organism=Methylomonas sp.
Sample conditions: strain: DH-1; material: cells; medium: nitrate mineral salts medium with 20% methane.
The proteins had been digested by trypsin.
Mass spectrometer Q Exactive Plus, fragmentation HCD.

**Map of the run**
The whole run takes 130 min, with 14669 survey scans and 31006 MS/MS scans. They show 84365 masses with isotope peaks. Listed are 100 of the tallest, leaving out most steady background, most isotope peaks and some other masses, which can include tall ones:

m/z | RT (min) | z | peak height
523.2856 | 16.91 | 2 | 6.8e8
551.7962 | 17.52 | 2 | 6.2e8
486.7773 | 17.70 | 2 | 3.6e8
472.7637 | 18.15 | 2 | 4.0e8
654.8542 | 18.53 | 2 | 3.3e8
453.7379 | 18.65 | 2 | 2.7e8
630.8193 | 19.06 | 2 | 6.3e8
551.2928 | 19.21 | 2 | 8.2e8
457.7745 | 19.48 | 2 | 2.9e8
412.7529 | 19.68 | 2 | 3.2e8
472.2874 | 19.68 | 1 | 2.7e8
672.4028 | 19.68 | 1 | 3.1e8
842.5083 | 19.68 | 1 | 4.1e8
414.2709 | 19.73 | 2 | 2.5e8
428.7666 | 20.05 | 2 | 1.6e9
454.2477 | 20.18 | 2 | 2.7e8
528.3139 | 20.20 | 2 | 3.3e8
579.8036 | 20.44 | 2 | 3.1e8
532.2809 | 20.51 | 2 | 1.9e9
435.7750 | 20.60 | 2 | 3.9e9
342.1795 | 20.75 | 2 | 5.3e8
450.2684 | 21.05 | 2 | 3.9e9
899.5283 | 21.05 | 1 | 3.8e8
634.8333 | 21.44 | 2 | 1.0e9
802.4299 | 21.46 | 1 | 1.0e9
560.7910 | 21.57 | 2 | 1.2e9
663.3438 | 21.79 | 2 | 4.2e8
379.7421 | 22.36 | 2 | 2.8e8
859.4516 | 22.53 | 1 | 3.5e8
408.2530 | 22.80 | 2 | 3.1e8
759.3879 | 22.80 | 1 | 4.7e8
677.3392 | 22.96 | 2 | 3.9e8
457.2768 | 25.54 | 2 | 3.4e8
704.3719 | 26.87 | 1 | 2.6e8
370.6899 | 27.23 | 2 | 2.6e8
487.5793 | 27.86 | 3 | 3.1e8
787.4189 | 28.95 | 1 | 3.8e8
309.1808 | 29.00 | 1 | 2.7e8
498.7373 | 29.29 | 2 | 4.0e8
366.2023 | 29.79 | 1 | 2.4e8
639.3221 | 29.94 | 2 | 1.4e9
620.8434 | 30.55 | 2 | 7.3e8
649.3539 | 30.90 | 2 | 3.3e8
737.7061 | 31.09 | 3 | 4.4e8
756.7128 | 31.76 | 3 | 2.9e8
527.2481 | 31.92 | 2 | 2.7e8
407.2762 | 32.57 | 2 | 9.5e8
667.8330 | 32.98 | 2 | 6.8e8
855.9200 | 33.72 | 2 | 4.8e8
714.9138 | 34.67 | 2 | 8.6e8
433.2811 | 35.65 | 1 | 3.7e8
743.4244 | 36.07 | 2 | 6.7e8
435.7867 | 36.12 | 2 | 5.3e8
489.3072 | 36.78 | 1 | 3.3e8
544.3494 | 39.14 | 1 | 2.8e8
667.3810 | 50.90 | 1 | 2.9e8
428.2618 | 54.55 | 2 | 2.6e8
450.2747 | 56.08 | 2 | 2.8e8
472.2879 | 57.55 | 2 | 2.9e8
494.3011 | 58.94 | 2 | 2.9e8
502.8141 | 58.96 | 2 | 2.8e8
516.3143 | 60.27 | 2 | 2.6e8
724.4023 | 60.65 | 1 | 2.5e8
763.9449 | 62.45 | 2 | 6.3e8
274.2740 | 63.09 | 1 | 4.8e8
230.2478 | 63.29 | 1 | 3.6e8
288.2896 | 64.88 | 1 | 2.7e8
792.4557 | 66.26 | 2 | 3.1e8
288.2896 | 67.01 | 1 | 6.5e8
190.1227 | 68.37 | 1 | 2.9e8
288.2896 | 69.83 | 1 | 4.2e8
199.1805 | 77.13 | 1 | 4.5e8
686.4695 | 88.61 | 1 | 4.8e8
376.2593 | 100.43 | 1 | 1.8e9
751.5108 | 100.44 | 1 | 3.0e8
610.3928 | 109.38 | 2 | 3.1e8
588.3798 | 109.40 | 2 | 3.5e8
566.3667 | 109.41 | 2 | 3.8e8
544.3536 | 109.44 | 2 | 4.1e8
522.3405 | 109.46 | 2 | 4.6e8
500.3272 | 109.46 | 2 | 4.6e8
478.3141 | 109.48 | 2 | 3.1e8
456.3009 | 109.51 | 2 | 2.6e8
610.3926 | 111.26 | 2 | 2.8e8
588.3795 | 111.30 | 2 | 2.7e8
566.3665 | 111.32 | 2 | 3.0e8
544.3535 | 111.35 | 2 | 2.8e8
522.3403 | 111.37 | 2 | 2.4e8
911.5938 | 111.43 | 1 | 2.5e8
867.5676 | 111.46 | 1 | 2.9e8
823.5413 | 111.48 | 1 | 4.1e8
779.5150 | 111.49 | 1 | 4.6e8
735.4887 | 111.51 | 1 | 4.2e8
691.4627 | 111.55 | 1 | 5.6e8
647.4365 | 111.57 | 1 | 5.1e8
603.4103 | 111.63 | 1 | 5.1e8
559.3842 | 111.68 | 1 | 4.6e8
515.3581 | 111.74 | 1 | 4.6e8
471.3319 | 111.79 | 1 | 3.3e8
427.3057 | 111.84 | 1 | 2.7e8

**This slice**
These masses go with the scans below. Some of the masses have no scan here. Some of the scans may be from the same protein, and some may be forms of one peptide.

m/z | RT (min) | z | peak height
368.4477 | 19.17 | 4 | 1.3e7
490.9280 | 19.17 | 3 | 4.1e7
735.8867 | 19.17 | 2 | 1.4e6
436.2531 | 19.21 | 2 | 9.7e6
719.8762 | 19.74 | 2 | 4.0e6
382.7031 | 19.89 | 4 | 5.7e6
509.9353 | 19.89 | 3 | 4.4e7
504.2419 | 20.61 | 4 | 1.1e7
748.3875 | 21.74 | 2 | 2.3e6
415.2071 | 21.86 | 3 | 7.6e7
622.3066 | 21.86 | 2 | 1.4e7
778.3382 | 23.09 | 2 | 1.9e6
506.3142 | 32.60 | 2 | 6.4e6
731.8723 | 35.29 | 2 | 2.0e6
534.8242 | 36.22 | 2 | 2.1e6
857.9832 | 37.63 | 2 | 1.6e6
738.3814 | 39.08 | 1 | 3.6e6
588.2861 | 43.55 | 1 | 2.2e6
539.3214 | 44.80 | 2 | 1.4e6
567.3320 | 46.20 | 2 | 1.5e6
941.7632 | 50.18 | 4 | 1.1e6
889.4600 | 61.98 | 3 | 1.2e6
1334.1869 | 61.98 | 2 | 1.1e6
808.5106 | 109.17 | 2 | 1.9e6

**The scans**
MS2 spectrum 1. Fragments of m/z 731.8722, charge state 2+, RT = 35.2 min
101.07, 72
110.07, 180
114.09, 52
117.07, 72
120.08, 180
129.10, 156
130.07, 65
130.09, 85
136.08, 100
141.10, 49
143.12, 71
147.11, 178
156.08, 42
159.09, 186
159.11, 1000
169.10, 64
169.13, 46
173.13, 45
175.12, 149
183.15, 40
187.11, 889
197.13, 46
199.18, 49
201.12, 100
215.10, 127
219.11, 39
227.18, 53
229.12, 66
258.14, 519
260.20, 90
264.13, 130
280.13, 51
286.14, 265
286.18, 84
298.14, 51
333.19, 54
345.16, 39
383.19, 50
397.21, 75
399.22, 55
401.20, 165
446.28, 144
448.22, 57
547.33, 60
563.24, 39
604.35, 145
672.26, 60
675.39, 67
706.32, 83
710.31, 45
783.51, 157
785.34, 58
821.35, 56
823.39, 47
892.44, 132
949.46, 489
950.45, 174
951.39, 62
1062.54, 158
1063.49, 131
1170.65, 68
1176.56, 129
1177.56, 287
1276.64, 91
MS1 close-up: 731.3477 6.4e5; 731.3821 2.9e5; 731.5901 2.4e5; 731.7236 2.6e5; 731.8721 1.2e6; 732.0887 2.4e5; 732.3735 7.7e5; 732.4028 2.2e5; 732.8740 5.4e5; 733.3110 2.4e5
Putative IDs:
#1 SVVDLGC(cam)GAGTWLK (prob. 0.99)
Source protein: Methyltransferase domain-containing protein (A1356_01275, A0AA91DB21, Methylomonas koyamae)
Explained peaks:
147.11,y1
260.20,y2
446.28,y3
547.33,y4
604.35,y5
675.39,y6
892.44,y8
949.46,y9
1062.54,y10
1177.56,y11
1276.64,y12
187.11,b2
286.18,b3
401.20,b4
129.10,y1-H2O
130.09,y1-NH3
169.10,b2-H2O
383.19,b4-H2O
159.11,a2
201.12,internal DL-CO
215.10,internal VD
229.12,internal DL
286.14,internal DLG
345.16,internal GTW
159.09,imm. W

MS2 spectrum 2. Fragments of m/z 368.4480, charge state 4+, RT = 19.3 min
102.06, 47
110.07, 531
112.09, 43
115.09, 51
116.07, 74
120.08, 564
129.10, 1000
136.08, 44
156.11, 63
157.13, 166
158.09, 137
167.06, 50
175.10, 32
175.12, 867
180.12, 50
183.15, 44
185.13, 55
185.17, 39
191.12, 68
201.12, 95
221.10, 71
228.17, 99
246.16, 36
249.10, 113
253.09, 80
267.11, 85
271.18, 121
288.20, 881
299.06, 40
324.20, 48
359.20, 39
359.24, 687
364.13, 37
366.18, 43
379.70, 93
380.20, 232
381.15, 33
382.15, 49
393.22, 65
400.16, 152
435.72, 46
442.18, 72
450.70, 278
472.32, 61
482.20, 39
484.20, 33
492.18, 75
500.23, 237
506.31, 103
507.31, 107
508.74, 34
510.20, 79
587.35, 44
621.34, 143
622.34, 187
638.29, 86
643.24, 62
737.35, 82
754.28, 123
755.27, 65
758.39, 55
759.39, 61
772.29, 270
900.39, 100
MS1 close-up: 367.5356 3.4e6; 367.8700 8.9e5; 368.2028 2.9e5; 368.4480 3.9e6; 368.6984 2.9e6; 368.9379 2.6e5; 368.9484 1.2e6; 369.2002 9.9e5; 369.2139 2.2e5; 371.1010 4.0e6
Putative IDs:
#1 VKENEHFDIAIR (prob. 0.99)
Source protein: Small ribosomal subunit protein bS21 (rpsU, A0A177MJ93, Methylomonas methanica)
Explained peaks:
175.12,y1
288.20,y2
359.24,y3
180.12,y3^2
472.32,y4
587.35,y5
228.17,b2
737.35,b6
500.23,b8^2
158.09,y1-NH3
271.18,y2-NH3
359.20,y6-NH3^2
157.13,internal IA-CO
185.13,internal IA
249.10,internal EH-H2O
267.11,internal EH
381.15,internal NEH
400.16,internal HFD
510.20,internal ENEH
102.06,imm. E
110.07,imm. H
112.09,imm. R-NH3
120.08,imm. F
Another precursor seems to contribute: IVEHDIFAR, charge 3, m/z 367.20; its peaks: y2 246.16, y3 393.22, y4 506.31, y5 621.34, y6 758.39

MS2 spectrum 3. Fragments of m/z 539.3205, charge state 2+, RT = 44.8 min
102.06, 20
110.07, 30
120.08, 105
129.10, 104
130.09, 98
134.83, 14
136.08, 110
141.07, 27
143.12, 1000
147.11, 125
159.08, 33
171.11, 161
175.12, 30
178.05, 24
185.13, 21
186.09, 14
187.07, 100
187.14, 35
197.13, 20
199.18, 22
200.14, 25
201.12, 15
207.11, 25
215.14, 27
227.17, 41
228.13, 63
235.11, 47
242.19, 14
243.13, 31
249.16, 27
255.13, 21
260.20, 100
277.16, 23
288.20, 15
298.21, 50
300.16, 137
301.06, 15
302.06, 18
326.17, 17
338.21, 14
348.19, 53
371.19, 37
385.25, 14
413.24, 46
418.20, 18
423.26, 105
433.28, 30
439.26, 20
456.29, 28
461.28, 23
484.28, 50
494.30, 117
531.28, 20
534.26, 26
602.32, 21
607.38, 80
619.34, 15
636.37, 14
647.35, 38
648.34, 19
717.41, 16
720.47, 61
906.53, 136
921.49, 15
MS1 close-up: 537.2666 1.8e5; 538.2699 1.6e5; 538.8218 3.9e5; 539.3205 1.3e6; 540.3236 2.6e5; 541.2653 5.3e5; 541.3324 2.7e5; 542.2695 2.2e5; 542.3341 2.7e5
Putative IDs:
#1 GIGELLAYLK via the M+1 peak (prob. 0.99)
Source protein: 3-octaprenyl-4-hydroxybenzoate carboxy-lyase (ubiD, A0A177NFN9, Methylomonas koyamae)
Explained peaks:
147.11,y1
260.20,y2
423.26,y3
494.30,y4
607.38,y5
720.47,y6
906.53,y8
171.11,b2
228.13,b3
129.10,y1-H2O
130.09,y1-NH3
242.19,y2-H2O
636.37,b7-H2O
143.12,a2
200.14,a3
159.08,internal GE-CO
185.13,internal LA
187.07,internal GE
199.18,internal LL-CO
207.11,internal AY-CO
215.14,internal EL-CO
227.17,internal LL
235.11,internal AY
243.13,internal EL
249.16,internal YL-CO
277.16,internal YL
298.21,internal LLA
300.16,internal IGE
348.19,internal LAY
413.24,internal IGEL
461.28,internal LLAY
102.06,imm. E
136.08,imm. Y

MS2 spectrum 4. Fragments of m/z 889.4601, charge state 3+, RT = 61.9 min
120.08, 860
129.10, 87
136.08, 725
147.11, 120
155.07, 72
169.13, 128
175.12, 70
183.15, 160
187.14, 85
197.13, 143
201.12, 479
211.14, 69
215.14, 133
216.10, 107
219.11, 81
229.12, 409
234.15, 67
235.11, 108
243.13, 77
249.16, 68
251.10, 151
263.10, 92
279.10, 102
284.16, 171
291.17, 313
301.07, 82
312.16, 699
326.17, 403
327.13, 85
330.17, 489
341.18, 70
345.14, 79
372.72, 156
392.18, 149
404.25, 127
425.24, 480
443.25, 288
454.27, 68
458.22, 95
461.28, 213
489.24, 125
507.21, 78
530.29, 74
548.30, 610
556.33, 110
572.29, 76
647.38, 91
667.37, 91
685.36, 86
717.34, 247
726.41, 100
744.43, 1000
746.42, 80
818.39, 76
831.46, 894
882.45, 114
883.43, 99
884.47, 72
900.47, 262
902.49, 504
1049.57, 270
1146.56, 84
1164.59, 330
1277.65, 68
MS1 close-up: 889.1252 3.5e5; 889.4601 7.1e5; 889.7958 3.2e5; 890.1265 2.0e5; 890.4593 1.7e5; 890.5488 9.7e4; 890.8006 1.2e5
Putative IDs:
#1 DLTILENTPIDYLDFASPVSGLGSK via the M+1 peak (prob. 0.99)
Source protein: 3-octaprenyl-4-hydroxybenzoate carboxy-lyase (ubiD, A0A177NFN9, Methylomonas koyamae)
Explained peaks:
147.11,y1
234.15,y2
291.17,y3
404.25,y4
548.30,y6
647.38,y7
744.43,y8
372.72,y8^2
831.46,y9
902.49,y10
1049.57,y11
1164.59,y12
229.12,b2
330.17,b3
443.25,b4
556.33,b5
900.47,b8
129.10,y1-H2O
530.29,y6-H2O
726.41,y8-H2O
312.16,b3-H2O
425.24,b4-H2O
667.37,b6-H2O
882.45,b8-H2O
201.12,a2
169.13,internal PV-CO
183.15,internal PI-CO
187.14,internal LT-CO
197.13,internal PV
211.14,internal PI
215.14,internal LT
216.10,internal NT
219.11,internal FA
235.11,internal DF-CO
243.13,internal LE
251.10,internal DY-CO
263.10,internal DF
279.10,internal DY
284.16,internal SPV
326.17,internal PID
327.13,internal ENT-H2O
341.18,internal PVSG
345.14,internal ENT
392.18,internal IDY
454.27,internal PVSGL
489.24,internal PIDY
507.21,internal DYLD
717.34,internal PIDYLD
120.08,imm. F
136.08,imm. Y

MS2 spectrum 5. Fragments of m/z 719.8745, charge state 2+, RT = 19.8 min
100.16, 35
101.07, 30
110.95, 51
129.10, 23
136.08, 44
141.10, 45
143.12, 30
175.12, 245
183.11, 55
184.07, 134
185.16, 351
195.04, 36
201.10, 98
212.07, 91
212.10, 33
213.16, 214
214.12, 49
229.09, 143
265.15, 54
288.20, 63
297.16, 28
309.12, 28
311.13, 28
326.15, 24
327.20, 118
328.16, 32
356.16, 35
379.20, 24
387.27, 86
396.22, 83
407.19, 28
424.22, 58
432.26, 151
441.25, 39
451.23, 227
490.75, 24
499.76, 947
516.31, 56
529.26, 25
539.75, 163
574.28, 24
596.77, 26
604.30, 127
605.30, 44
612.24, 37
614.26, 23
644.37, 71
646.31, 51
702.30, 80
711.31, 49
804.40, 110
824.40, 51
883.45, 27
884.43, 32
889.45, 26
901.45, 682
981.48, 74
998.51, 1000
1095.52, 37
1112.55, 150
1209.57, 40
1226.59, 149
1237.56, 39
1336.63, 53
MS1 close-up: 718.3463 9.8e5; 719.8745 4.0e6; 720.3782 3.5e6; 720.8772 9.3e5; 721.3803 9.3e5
Putative IDs:
#1 LVNNPPC(cam)QEVIR (prob. 0.99)
Source protein: 3-octaprenyl-4-hydroxybenzoate carboxy-lyase (ubiD, A0A177NFN9, Methylomonas koyamae)
Explained peaks:
175.12,y1
288.20,y2
387.27,y3
516.31,y4
644.37,y5
804.40,y6
901.45,y7
451.23,y7^2
998.51,y8
499.76,y8^2
1112.55,y9
1226.59,y10
213.16,b2
327.20,b3
441.25,b4
883.45,y7-H2O
884.43,y7-NH3
981.48,y8-NH3
490.75,y8-H2O^2
1095.52,y9-NH3
1209.57,y10-NH3
424.22,b4-NH3
185.16,a2
201.10,internal NN-CO
212.10,internal NP
214.12,internal VN
229.09,internal NN
326.15,internal NNP
328.16,internal VNN
612.24,internal PPC(cam)QE
614.26,internal PC(cam)QEV
711.31,internal PPC(cam)QEV
101.07,imm. Q

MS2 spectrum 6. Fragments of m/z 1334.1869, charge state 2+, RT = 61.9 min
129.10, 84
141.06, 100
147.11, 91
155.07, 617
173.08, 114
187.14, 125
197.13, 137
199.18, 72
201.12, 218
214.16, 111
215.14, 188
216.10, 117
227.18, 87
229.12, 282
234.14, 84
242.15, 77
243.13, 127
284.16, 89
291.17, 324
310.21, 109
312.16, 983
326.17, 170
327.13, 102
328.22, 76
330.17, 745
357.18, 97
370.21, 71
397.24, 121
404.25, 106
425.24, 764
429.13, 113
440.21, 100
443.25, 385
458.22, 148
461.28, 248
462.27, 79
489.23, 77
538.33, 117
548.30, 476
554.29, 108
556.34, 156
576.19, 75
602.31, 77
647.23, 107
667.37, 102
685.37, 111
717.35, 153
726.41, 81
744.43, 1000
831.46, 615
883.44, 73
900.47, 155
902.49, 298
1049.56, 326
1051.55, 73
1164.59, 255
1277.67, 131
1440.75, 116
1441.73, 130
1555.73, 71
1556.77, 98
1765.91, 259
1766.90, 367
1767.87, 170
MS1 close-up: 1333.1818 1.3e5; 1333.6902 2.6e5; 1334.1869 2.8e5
Putative IDs:
#1 DLTILENTPIDYLDFASPVSGLGSK via the M+2 peak (prob. 0.99)
Source protein: 3-octaprenyl-4-hydroxybenzoate carboxy-lyase (ubiD, A0A177NFN9, Methylomonas koyamae)
Explained peaks:
147.11,y1
234.14,y2
291.17,y3
404.25,y4
461.28,y5
548.30,y6
744.43,y8
831.46,y9
902.49,y10
1049.56,y11
1164.59,y12
1277.67,y13
1440.75,y14
1765.91,y17
883.44,y17^2
229.12,b2
330.17,b3
443.25,b4
556.34,b5
685.37,b6
900.47,b8
129.10,y1-H2O
726.41,y8-H2O
312.16,b3-H2O
425.24,b4-H2O
538.33,b5-H2O
667.37,b6-H2O
201.12,a2
187.14,internal LT-CO
197.13,internal PV
199.18,internal IL-CO
215.14,internal LT
216.10,internal NT
227.18,internal IL
243.13,internal LE
284.16,internal SPV
310.21,internal LTI-H2O
326.17,internal PID
328.22,internal LTI
357.18,internal LEN
458.22,internal LENT
489.23,internal PIDY
717.35,internal PIDYLD
1766.90,y17+i

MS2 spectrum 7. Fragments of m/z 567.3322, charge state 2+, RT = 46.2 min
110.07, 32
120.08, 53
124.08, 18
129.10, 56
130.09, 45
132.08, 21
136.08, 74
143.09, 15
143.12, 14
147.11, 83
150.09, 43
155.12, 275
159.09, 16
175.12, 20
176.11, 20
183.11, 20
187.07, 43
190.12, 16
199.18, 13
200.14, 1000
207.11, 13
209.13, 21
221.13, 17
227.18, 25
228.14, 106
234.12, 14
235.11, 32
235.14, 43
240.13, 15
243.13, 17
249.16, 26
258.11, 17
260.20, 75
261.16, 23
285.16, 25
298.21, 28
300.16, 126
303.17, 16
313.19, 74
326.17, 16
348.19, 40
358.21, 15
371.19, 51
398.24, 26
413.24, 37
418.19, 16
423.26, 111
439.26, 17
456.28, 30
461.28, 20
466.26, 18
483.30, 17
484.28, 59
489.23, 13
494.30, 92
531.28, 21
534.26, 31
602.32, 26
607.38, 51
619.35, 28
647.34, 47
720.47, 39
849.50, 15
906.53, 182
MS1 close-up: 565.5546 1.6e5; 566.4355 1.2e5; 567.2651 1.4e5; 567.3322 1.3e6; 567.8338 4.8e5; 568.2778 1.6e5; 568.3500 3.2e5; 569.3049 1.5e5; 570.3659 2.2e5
Putative IDs:
#1 (cam)-GIGELLAYLK (prob. 0.70)
Source protein: 3-octaprenyl-4-hydroxybenzoate carboxy-lyase (ubiD, A0A177NFN9, Methylomonas koyamae), if the peptide is right
Explained peaks:
147.11,y1
260.20,y2
423.26,y3
494.30,y4
607.38,y5
720.47,y6
849.50,y7
906.53,y8
228.14,b2
285.16,b3
129.10,y1-H2O
130.09,y1-NH3
200.14,a2
187.07,internal GE
199.18,internal LL-CO
207.11,internal AY-CO
227.18,internal LL
235.11,internal AY
243.13,internal EL
298.21,internal LLA
300.16,internal IGE
348.19,internal LAY
413.24,internal IGEL
461.28,internal LLAY
136.08,imm. Y

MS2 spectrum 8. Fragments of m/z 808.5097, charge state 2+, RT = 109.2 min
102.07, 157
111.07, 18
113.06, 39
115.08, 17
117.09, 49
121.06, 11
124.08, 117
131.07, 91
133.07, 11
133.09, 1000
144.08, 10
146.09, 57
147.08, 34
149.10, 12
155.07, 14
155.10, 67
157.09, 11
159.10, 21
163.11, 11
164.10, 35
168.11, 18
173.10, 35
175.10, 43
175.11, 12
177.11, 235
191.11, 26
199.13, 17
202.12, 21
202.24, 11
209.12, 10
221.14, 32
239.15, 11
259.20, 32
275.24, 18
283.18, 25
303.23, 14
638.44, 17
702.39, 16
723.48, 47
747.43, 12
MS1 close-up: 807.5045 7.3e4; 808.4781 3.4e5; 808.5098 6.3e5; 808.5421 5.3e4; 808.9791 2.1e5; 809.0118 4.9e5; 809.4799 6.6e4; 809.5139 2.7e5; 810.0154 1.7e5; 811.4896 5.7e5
Putative IDs: none found

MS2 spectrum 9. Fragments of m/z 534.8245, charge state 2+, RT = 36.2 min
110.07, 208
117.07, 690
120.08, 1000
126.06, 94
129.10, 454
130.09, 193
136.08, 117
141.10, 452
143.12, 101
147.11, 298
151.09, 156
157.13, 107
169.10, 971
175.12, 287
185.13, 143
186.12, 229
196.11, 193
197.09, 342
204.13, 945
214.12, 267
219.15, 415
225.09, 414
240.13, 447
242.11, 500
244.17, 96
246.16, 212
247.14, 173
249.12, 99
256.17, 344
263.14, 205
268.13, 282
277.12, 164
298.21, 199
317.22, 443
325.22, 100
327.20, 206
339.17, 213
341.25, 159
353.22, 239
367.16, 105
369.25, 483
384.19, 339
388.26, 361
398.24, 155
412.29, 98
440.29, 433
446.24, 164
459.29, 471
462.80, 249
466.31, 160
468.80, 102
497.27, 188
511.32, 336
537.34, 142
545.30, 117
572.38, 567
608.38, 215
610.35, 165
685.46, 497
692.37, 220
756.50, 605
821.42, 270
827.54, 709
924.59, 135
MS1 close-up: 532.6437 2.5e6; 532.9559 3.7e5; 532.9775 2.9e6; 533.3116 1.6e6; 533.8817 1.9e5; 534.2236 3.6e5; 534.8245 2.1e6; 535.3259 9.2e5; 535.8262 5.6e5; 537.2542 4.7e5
Putative IDs:
#1 (cam)-SPAALLAAIGK (prob. 0.75)
Source protein: Methyltransferase domain-containing protein (A1356_01275, A0AA91DB21, Methylomonas koyamae), if the peptide is right
Explained peaks:
147.11,y1
204.13,y2
317.22,y3
388.26,y4
459.29,y5
572.38,y6
685.46,y7
756.50,y8
827.54,y9
924.59,y10
462.80,y10^2
242.11,b2
384.19,b4
497.27,b5
610.35,b6
129.10,y1-H2O
130.09,y1-NH3
186.12,y2-H2O
117.07,a1
214.12,a2
240.13,internal PAA
256.17,internal AAL
298.21,internal ALL
353.22,internal PAAL
369.25,internal AALL
466.31,internal PAALL
537.34,internal PAALLA

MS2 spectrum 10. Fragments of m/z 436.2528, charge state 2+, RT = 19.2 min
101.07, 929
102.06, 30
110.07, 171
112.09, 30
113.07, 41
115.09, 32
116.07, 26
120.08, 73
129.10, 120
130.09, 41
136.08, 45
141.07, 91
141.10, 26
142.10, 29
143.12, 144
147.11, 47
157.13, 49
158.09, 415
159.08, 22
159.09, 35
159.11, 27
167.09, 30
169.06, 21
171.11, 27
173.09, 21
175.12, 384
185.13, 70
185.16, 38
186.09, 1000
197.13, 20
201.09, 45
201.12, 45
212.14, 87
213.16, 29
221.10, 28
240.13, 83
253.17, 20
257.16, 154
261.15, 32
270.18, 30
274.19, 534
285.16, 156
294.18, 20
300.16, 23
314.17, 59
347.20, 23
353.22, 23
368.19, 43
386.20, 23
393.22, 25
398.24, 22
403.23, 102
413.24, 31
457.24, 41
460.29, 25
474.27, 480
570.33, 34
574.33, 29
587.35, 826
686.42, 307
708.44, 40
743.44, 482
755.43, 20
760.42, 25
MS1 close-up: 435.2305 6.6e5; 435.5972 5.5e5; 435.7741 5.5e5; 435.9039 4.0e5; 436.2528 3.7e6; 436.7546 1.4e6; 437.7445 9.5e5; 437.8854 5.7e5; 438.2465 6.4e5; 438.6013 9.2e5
Putative IDs:
#1 (cam)-AGVLAEVR (prob. 0.90)
Source protein: Small ribosomal subunit protein bS21 (rpsU, A0A177MJ93, Methylomonas methanica)
Explained peaks:
175.12,y1
274.19,y2
403.23,y3
474.27,y4
587.35,y5
294.18,y5^2
686.42,y6
743.44,y7
186.09,b2
285.16,b3
398.24,b4
386.20,y3-NH3
457.24,y4-NH3
570.33,y5-NH3
101.07,a1
158.09,a2
257.16,a3
157.13,internal LA-CO
173.09,internal AE-CO
185.13,internal LA
185.16,internal VL-CO
201.09,internal AE
213.16,internal VL
270.18,internal GVL
300.16,internal AEV
314.17,internal LAE
413.24,internal VLAE
102.06,imm. E
112.09,imm. R-NH3
159.09,a2+i

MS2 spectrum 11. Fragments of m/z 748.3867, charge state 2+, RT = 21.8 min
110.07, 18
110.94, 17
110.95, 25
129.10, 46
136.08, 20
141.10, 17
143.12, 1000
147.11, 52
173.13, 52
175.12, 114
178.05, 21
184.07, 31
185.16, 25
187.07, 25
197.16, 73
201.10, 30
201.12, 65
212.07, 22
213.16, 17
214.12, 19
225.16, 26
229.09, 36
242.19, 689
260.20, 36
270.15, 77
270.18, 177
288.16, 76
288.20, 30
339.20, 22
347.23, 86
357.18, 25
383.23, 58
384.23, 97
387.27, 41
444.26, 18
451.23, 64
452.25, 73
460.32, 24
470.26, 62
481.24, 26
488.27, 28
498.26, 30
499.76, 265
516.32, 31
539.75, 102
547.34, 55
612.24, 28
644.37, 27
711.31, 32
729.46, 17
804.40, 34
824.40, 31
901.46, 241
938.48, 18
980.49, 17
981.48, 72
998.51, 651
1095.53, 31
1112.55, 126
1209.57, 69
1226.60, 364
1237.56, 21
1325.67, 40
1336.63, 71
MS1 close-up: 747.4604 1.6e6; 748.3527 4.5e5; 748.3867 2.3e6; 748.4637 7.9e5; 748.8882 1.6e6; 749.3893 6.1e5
Relative to scan 5, the neutral mass is about 57.02 Da heavier. The peaks in common include that scan's y5, y6, y7, y7^2, y8, y8^2, y9 and y10. Moved by the same mass: scan 5's b2 to 270.18, b3 to 384.23.
Putative IDs:
#1 (cam)-LVNNPPC(cam)QEVIR (prob. 0.70)
Source protein: 3-octaprenyl-4-hydroxybenzoate carboxy-lyase (ubiD, A0A177NFN9, Methylomonas koyamae), if the peptide is right
Explained peaks:
175.12,y1
288.20,y2
387.27,y3
516.32,y4
644.37,y5
804.40,y6
901.46,y7
451.23,y7^2
998.51,y8
499.76,y8^2
1112.55,y9
1226.60,y10
1325.67,y11
270.18,b2
384.23,b3
980.49,y8-H2O
981.48,y8-NH3
1095.53,y9-NH3
1209.57,y10-NH3
481.24,b4-NH3
143.12,a1
242.19,a2
185.16,internal VI-CO
201.10,internal NN-CO
213.16,internal VI
214.12,internal VN
229.09,internal NN
357.18,internal QEV
470.26,internal QEVI
612.24,internal PPC(cam)QE
711.31,internal PPC(cam)QEV

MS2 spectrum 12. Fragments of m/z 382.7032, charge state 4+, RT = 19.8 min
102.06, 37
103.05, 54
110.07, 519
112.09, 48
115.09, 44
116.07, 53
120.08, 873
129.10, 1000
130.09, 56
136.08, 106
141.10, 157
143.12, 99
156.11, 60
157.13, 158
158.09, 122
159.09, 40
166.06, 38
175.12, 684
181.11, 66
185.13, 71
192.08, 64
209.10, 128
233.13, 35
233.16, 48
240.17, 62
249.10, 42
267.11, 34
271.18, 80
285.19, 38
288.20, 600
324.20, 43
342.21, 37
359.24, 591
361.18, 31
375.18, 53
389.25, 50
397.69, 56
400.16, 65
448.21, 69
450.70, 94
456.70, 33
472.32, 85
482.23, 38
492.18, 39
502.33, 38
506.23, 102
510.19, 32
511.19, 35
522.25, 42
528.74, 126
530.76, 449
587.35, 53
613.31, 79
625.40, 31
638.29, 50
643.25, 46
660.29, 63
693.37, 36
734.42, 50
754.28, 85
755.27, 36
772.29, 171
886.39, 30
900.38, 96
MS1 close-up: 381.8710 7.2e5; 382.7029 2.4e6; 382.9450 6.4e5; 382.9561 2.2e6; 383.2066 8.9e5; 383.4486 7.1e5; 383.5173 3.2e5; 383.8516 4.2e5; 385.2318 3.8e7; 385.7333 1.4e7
Compared with scan 2, the neutral mass is about 57.02 Da heavier. The peaks in common include that scan's y1, y2, y3, y4 and y5. Moved by the same mass, divided by the ion's charge: that scan's b2 to 285.19, b8^2 to 528.74.
Putative IDs:
#1 (cam)-VKENEHFDIAIR (prob. 0.70)
Source protein: Small ribosomal subunit protein bS21 (rpsU, A0A177MJ93, Methylomonas methanica), if the peptide is right
Explained peaks:
175.12,y1
288.20,y2
359.24,y3
472.32,y4
587.35,y5
734.42,y6
285.19,b2
397.69,b6^2
528.74,b8^2
158.09,y1-NH3
271.18,y2-NH3
342.21,y3-NH3
129.10,a1
157.13,internal IA-CO
185.13,internal IA
249.10,internal EH-H2O
267.11,internal EH
510.19,internal ENEH
102.06,imm. E
110.07,imm. H
112.09,imm. R-NH3
120.08,imm. F

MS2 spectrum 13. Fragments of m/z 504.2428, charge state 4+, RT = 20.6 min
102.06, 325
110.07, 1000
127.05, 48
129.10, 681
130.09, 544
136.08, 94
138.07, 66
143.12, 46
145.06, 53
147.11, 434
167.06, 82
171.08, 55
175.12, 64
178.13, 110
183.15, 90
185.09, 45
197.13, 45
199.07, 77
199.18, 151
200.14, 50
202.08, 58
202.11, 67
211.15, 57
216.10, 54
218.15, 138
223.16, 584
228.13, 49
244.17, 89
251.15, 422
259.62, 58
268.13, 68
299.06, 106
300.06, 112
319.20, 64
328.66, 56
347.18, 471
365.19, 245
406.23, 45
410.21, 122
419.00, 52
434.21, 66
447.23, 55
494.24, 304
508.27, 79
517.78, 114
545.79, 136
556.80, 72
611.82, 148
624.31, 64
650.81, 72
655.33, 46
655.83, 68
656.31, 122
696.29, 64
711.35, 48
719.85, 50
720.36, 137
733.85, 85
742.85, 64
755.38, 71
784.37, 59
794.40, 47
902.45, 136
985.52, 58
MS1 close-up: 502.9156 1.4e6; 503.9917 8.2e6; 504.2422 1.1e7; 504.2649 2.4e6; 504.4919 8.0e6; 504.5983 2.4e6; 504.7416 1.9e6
Putative IDs: no confident match

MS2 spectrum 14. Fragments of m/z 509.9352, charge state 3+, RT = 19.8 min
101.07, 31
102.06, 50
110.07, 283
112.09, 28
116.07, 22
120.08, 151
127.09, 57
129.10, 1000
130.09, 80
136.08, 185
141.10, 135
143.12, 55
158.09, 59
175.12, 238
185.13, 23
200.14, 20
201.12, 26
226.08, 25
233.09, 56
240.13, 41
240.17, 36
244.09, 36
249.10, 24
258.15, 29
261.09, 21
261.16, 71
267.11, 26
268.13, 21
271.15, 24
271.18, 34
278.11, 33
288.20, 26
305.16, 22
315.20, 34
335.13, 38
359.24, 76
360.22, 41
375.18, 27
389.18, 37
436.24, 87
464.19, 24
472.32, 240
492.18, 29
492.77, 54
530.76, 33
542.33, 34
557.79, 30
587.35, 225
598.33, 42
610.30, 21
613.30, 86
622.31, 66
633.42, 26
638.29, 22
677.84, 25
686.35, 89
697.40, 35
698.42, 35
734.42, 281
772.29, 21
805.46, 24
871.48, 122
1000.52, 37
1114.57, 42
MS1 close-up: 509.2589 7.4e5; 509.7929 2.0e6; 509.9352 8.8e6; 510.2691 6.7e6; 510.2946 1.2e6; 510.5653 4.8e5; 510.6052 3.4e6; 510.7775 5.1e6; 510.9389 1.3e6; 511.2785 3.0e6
Relative to scan 2, the neutral mass is about 57.02 Da heavier. Shared peaks include that scan's y1, y2, y3, y4 and y5.
Putative IDs:
#1 (cam)-VKENEHFDIAIR (prob. 0.90)
Source protein: Small ribosomal subunit protein bS21 (rpsU, A0A177MJ93, Methylomonas methanica)
Explained peaks:
175.12,y1
288.20,y2
359.24,y3
472.32,y4
587.35,y5
734.42,y6
871.48,y7
436.24,y7^2
1000.52,y8
1114.57,y9
557.79,y9^2
622.31,y10^2
686.35,y11^2
158.09,y1-NH3
271.18,y2-NH3
613.30,y10-H2O^2
677.84,y11-NH3^2
389.18,b6-NH3^2
129.10,a1
185.13,internal IA
226.08,internal EN-H2O
240.13,internal KE-H2O
244.09,internal EN
249.10,internal EH-H2O
258.15,internal KE
267.11,internal EH
102.06,imm. E
110.07,imm. H
112.09,imm. R-NH3
120.08,imm. F

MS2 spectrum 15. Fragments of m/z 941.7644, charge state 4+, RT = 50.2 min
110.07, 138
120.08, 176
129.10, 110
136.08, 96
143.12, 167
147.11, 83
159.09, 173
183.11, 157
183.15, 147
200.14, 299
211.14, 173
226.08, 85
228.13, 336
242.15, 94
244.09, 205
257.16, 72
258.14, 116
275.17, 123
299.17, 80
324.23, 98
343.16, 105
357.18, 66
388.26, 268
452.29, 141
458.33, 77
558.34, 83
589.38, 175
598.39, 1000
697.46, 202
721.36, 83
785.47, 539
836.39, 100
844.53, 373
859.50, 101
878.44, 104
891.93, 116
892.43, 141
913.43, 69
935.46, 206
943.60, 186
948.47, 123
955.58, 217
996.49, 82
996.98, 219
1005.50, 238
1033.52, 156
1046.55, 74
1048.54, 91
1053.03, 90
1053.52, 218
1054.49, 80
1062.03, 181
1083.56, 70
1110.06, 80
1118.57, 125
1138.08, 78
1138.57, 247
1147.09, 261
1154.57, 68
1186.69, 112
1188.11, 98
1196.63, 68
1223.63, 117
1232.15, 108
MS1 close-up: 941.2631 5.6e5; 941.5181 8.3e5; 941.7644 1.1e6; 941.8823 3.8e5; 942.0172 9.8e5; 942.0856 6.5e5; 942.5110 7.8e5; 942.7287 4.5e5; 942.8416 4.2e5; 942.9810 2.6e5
Putative IDs:
#1 QVPIYHSTYTGRPPDEPAILGVALNEVFVPILQK via the M+2 peak (prob. 0.90)
Source protein: 3-octaprenyl-4-hydroxybenzoate carboxy-lyase (ubiD, A0A177NFN9, Methylomonas koyamae)
Explained peaks:
147.11,y1
275.17,y2
388.26,y3
598.39,y5
697.46,y6
844.53,y7
943.60,y8
1186.69,y10
228.13,b2
1005.50,b18^2
1062.03,b19^2
1118.57,b20^2
1147.09,b21^2
1196.63,b22^2
1232.15,b23^2
129.10,y1-H2O
257.16,y2-H2O
258.14,y2-NH3
721.36,b6-NH3
996.49,b18-H2O^2
996.98,b18-NH3^2
1053.03,b19-H2O^2
1053.52,b19-NH3^2
1110.06,b20-NH3^2
1138.08,b21-H2O^2
1138.57,b21-NH3^2
1188.11,b22-NH3^2
1223.63,b23-NH3^2
200.14,a2
183.15,internal PI-CO
211.14,internal PI
226.08,internal NE-H2O
242.15,internal LQ
244.09,internal NE
299.17,internal ALN
324.23,internal PIL
343.16,internal NEV
357.18,internal LNE
452.29,internal PILQ
110.07,imm. H
120.08,imm. F
136.08,imm. Y

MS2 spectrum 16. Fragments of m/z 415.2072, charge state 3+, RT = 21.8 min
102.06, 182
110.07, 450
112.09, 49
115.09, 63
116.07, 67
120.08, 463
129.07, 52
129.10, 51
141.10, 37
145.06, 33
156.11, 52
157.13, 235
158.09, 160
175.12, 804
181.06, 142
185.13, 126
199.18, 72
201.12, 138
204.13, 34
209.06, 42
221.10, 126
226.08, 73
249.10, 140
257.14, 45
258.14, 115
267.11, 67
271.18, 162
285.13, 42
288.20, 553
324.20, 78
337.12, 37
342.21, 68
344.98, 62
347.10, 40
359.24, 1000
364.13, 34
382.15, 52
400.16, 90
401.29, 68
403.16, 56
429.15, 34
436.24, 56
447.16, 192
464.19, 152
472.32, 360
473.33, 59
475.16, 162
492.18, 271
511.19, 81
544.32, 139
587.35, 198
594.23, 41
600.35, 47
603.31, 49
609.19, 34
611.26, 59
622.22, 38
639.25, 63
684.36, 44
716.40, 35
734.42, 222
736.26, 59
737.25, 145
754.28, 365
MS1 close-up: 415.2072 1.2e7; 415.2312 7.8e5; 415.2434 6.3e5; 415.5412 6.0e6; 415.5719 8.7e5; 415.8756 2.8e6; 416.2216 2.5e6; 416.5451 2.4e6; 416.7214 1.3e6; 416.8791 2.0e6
Relative to scan 2, this peptide measures about 227.16 Da lighter. The peaks in common include that scan's y1, y2, y3, y4 and y5.
Putative IDs:
#1 ENEHFDIAIR (prob. 0.99)
Source protein: Small ribosomal subunit protein bS21 (rpsU, A0A177MJ93, Methylomonas methanica)
Explained peaks:
175.12,y1
288.20,y2
359.24,y3
472.32,y4
587.35,y5
734.42,y6
436.24,y7^2
158.09,y1-NH3
271.18,y2-NH3
342.21,y3-NH3
226.08,b2-H2O
492.18,b4-H2O
639.25,b5-H2O
754.28,b6-H2O
102.06,a1
157.13,internal IA-CO
185.13,internal IA
249.10,internal EH-H2O
257.14,internal HF-CO
267.11,internal EH
285.13,internal HF
400.16,internal HFD
110.07,imm. H
112.09,imm. R-NH3
120.08,imm. F

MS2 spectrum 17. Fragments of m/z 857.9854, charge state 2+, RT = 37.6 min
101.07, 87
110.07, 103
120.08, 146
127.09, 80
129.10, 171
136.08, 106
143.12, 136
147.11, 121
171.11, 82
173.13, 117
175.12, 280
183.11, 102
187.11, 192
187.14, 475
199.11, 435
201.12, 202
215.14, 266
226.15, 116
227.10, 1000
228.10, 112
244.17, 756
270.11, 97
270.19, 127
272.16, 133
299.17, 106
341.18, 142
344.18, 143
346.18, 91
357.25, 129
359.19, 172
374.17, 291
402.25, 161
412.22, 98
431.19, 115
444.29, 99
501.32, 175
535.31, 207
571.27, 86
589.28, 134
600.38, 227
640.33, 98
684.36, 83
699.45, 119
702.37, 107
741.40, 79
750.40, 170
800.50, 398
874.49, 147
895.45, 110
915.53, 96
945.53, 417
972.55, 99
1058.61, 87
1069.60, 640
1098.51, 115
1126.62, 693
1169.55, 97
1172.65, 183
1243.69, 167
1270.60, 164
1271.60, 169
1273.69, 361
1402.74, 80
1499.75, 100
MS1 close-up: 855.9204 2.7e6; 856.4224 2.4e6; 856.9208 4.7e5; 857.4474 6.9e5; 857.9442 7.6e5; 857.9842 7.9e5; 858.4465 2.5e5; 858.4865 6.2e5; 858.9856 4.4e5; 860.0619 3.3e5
Putative IDs:
#1 LSTGLANIATSSLEIPK (prob. 0.99)
Source protein: Exosortase (A1356_21010, A0AA91D912, Methylomonas koyamae)
Explained peaks:
147.11,y1
244.17,y2
357.25,y3
874.49,y8
945.53,y9
1058.61,y10
1172.65,y11
1243.69,y12
201.12,b2
359.19,b4
129.10,y1-H2O
226.15,y2-H2O
183.11,b2-H2O
341.18,b4-H2O
640.33,b7-NH3
173.13,a2
272.16,internal TGL
299.17,internal LAN
Another precursor seems to contribute: DVPEFGPGDTVVVQVR, charge 2, m/z 857.44; its peaks: y1 175.12, y3 402.25, y4 501.32, y5 600.38, y6 699.45, y7 800.50, y8 915.53, y9 972.55, y10 1069.60, y11 1126.62, y12 1273.69, y13 1402.74

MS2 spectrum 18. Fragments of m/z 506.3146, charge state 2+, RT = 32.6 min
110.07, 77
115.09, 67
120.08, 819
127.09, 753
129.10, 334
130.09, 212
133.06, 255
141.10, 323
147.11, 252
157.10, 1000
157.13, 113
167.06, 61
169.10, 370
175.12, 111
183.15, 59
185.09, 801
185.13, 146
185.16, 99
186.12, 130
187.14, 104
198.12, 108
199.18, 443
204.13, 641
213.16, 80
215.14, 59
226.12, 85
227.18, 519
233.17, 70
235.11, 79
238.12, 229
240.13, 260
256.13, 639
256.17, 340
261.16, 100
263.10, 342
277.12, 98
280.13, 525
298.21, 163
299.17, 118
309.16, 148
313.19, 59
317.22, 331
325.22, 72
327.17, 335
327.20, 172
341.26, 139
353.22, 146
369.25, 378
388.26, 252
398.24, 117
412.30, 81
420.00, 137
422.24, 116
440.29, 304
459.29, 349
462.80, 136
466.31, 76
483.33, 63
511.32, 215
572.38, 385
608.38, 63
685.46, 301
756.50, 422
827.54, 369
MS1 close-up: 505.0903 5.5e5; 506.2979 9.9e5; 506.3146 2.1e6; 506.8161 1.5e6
Putative IDs:
#1 SPAALLAAIGK (prob. 0.99)
Source protein: Methyltransferase domain-containing protein (A1356_01275, A0AA91DB21, Methylomonas koyamae)
Explained peaks:
147.11,y1
204.13,y2
317.22,y3
388.26,y4
459.29,y5
572.38,y6
685.46,y7
756.50,y8
827.54,y9
462.80,y10^2
185.09,b2
256.13,b3
327.17,b4
129.10,y1-H2O
130.09,y1-NH3
186.12,y2-H2O
238.12,b3-H2O
309.16,b4-H2O
422.24,b5-H2O
157.10,a2
299.17,a4
141.10,internal PA-CO
157.13,internal AL-CO
169.10,internal PA
185.13,internal AL
199.18,internal LL-CO
227.18,internal LL
240.13,internal PAA
256.17,internal AAL
298.21,internal ALL
313.19,internal AAIG
353.22,internal PAAL
369.25,internal AALL

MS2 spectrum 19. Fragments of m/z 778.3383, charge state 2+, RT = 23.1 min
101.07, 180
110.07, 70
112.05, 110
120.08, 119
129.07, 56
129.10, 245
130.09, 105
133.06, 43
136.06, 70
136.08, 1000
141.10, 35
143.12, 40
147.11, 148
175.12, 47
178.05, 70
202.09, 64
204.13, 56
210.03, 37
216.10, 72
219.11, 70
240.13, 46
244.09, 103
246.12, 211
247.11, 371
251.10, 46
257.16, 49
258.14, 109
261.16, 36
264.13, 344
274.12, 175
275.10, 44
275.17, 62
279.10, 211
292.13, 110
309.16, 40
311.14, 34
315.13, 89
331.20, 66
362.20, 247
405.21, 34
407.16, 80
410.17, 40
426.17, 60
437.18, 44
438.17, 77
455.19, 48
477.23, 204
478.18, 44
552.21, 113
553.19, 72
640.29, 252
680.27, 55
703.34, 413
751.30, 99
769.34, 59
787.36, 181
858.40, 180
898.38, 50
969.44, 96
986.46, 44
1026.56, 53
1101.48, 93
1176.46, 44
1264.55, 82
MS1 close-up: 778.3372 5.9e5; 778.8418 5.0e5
Putative IDs:
#1 QYYDQAFYDSQK (prob. 0.99)
Source protein: Methyltransferase domain-containing protein (A1356_01275, A0AA91DB21, Methylomonas koyamae)
Explained peaks:
147.11,y1
275.17,y2
362.20,y3
477.23,y4
640.29,y5
787.36,y6
858.40,y7
986.46,y8
1101.48,y9
1264.55,y10
292.13,b2
455.19,b3
129.10,y1-H2O
130.09,y1-NH3
257.16,y2-H2O
258.14,y2-NH3
969.44,y8-NH3
274.12,b2-H2O
275.10,b2-NH3
437.18,b3-H2O
438.17,b3-NH3
552.21,b4-H2O
553.19,b4-NH3
680.27,b5-H2O
751.30,b6-H2O
898.38,b7-H2O
1176.46,b9-H2O
101.07,a1
264.13,a2
769.34,precursor-H2O^2
216.10,internal SQ
219.11,internal AF
244.09,internal DQ
251.10,internal YD-CO
279.10,internal YD
311.14,internal FY
315.13,internal DQA
407.16,internal YDQ
426.17,internal FYD
120.08,imm. F
136.08,imm. Y

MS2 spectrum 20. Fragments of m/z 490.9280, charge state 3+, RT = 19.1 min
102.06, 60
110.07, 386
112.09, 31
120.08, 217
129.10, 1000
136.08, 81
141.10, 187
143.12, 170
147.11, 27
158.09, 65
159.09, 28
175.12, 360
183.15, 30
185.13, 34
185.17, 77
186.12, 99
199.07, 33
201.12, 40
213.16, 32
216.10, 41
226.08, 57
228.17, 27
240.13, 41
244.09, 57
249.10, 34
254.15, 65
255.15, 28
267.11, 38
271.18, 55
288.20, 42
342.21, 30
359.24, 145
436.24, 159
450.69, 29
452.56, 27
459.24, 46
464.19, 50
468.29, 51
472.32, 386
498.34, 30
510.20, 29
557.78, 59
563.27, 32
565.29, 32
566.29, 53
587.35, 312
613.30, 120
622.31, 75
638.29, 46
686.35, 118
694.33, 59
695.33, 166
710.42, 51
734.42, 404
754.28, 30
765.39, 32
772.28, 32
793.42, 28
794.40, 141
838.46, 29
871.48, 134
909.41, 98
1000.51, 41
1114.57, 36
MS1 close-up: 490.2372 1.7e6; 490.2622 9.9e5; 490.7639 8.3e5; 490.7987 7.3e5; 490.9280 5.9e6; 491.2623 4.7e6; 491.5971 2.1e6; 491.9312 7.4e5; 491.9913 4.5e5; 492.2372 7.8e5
The same neutral mass as scan 2, in a different charge state and at about the same time. The peaks in common include scan 2's b2, y1, y2, y3, y4 and y5.
Putative IDs:
#1 VKENEHFDIAIR (prob. 0.99)
Source protein: Small ribosomal subunit protein bS21 (rpsU, A0A177MJ93, Methylomonas methanica)
Explained peaks:
175.12,y1
288.20,y2
359.24,y3
472.32,y4
587.35,y5
734.42,y6
871.48,y7
436.24,y7^2
1000.51,y8
1114.57,y9
557.78,y9^2
622.31,y10^2
686.35,y11^2
228.17,b2
158.09,y1-NH3
271.18,y2-NH3
613.30,y10-H2O^2
185.13,internal IA
216.10,internal EN-CO
226.08,internal EN-H2O
244.09,internal EN
249.10,internal EH-H2O
267.11,internal EH
510.20,internal ENEH
102.06,imm. E
110.07,imm. H
112.09,imm. R-NH3
120.08,imm. F

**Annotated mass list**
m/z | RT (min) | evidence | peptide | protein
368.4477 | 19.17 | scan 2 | VKENEHFDIAIR | rpsU
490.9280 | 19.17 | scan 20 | VKENEHFDIAIR | rpsU
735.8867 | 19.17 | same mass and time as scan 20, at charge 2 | VKENEHFDIAIR | rpsU
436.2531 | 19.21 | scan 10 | (cam)-AGVLAEVR | rpsU
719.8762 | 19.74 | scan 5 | LVNNPPC(cam)QEVIR | ubiD
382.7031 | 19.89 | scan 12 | (cam)-VKENEHFDIAIR (uncertain) | rpsU, if the peptide is right
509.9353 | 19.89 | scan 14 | (cam)-VKENEHFDIAIR | rpsU
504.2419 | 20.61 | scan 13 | unknown | -
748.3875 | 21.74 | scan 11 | (cam)-LVNNPPC(cam)QEVIR (uncertain) | ubiD, if the peptide is right
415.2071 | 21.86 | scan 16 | ENEHFDIAIR | rpsU
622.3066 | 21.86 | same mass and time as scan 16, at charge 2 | ENEHFDIAIR | rpsU
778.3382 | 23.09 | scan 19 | QYYDQAFYDSQK | Methyltransferase domain-containing protein (A0AA91DB21)
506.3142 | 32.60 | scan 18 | SPAALLAAIGK | Methyltransferase domain-containing protein (A0AA91DB21)
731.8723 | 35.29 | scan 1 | SVVDLGC(cam)GAGTWLK | Methyltransferase domain-containing protein (A0AA91DB21)
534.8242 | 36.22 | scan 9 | (cam)-SPAALLAAIGK (uncertain) | Methyltransferase domain-containing protein (A0AA91DB21), if the peptide is right
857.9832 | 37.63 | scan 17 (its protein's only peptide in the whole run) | LSTGLANIATSSLEIPK | Exosortase (A0AA91D912) (rests on one peptide)
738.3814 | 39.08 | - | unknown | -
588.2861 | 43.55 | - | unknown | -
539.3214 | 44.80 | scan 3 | GIGELLAYLK via the M+1 peak | ubiD
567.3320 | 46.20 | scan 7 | (cam)-GIGELLAYLK (uncertain) | ubiD, if the peptide is right
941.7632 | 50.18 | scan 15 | QVPIYHSTYTGRPPDEPAILGVALNEVFVPILQK via the M+2 peak | ubiD
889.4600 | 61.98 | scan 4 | DLTILENTPIDYLDFASPVSGLGSK via the M+1 peak | ubiD
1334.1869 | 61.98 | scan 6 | DLTILENTPIDYLDFASPVSGLGSK via the M+2 peak | ubiD
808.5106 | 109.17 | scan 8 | unknown | -

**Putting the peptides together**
- Scans 1, 18 and 19: 3 peptides of Methyltransferase domain-containing protein (A1356_01275, A0AA91DB21, Methylomonas koyamae). These scans cover residues 3-14, 36-49 and 234-244 of its 261 residues. Scan 9 may belong here too.
- Scans 2, 10, 14, 16 and 20: 3 peptides of Small ribosomal subunit protein bS21 (rpsU, A0A177MJ93, Methylomonas methanica). These scans cover residues 6-17 and 26-33 of its 77 residues. Scan 12 may belong here too.
- Scans 3, 4, 5, 6 and 15: 4 peptides of 3-octaprenyl-4-hydroxybenzoate carboxy-lyase (ubiD, A0A177NFN9, Methylomonas koyamae). These scans cover residues 84-93, 121-132, 310-343 and 423-447 of its 487 residues. Scans 7 and 11 may belong here too.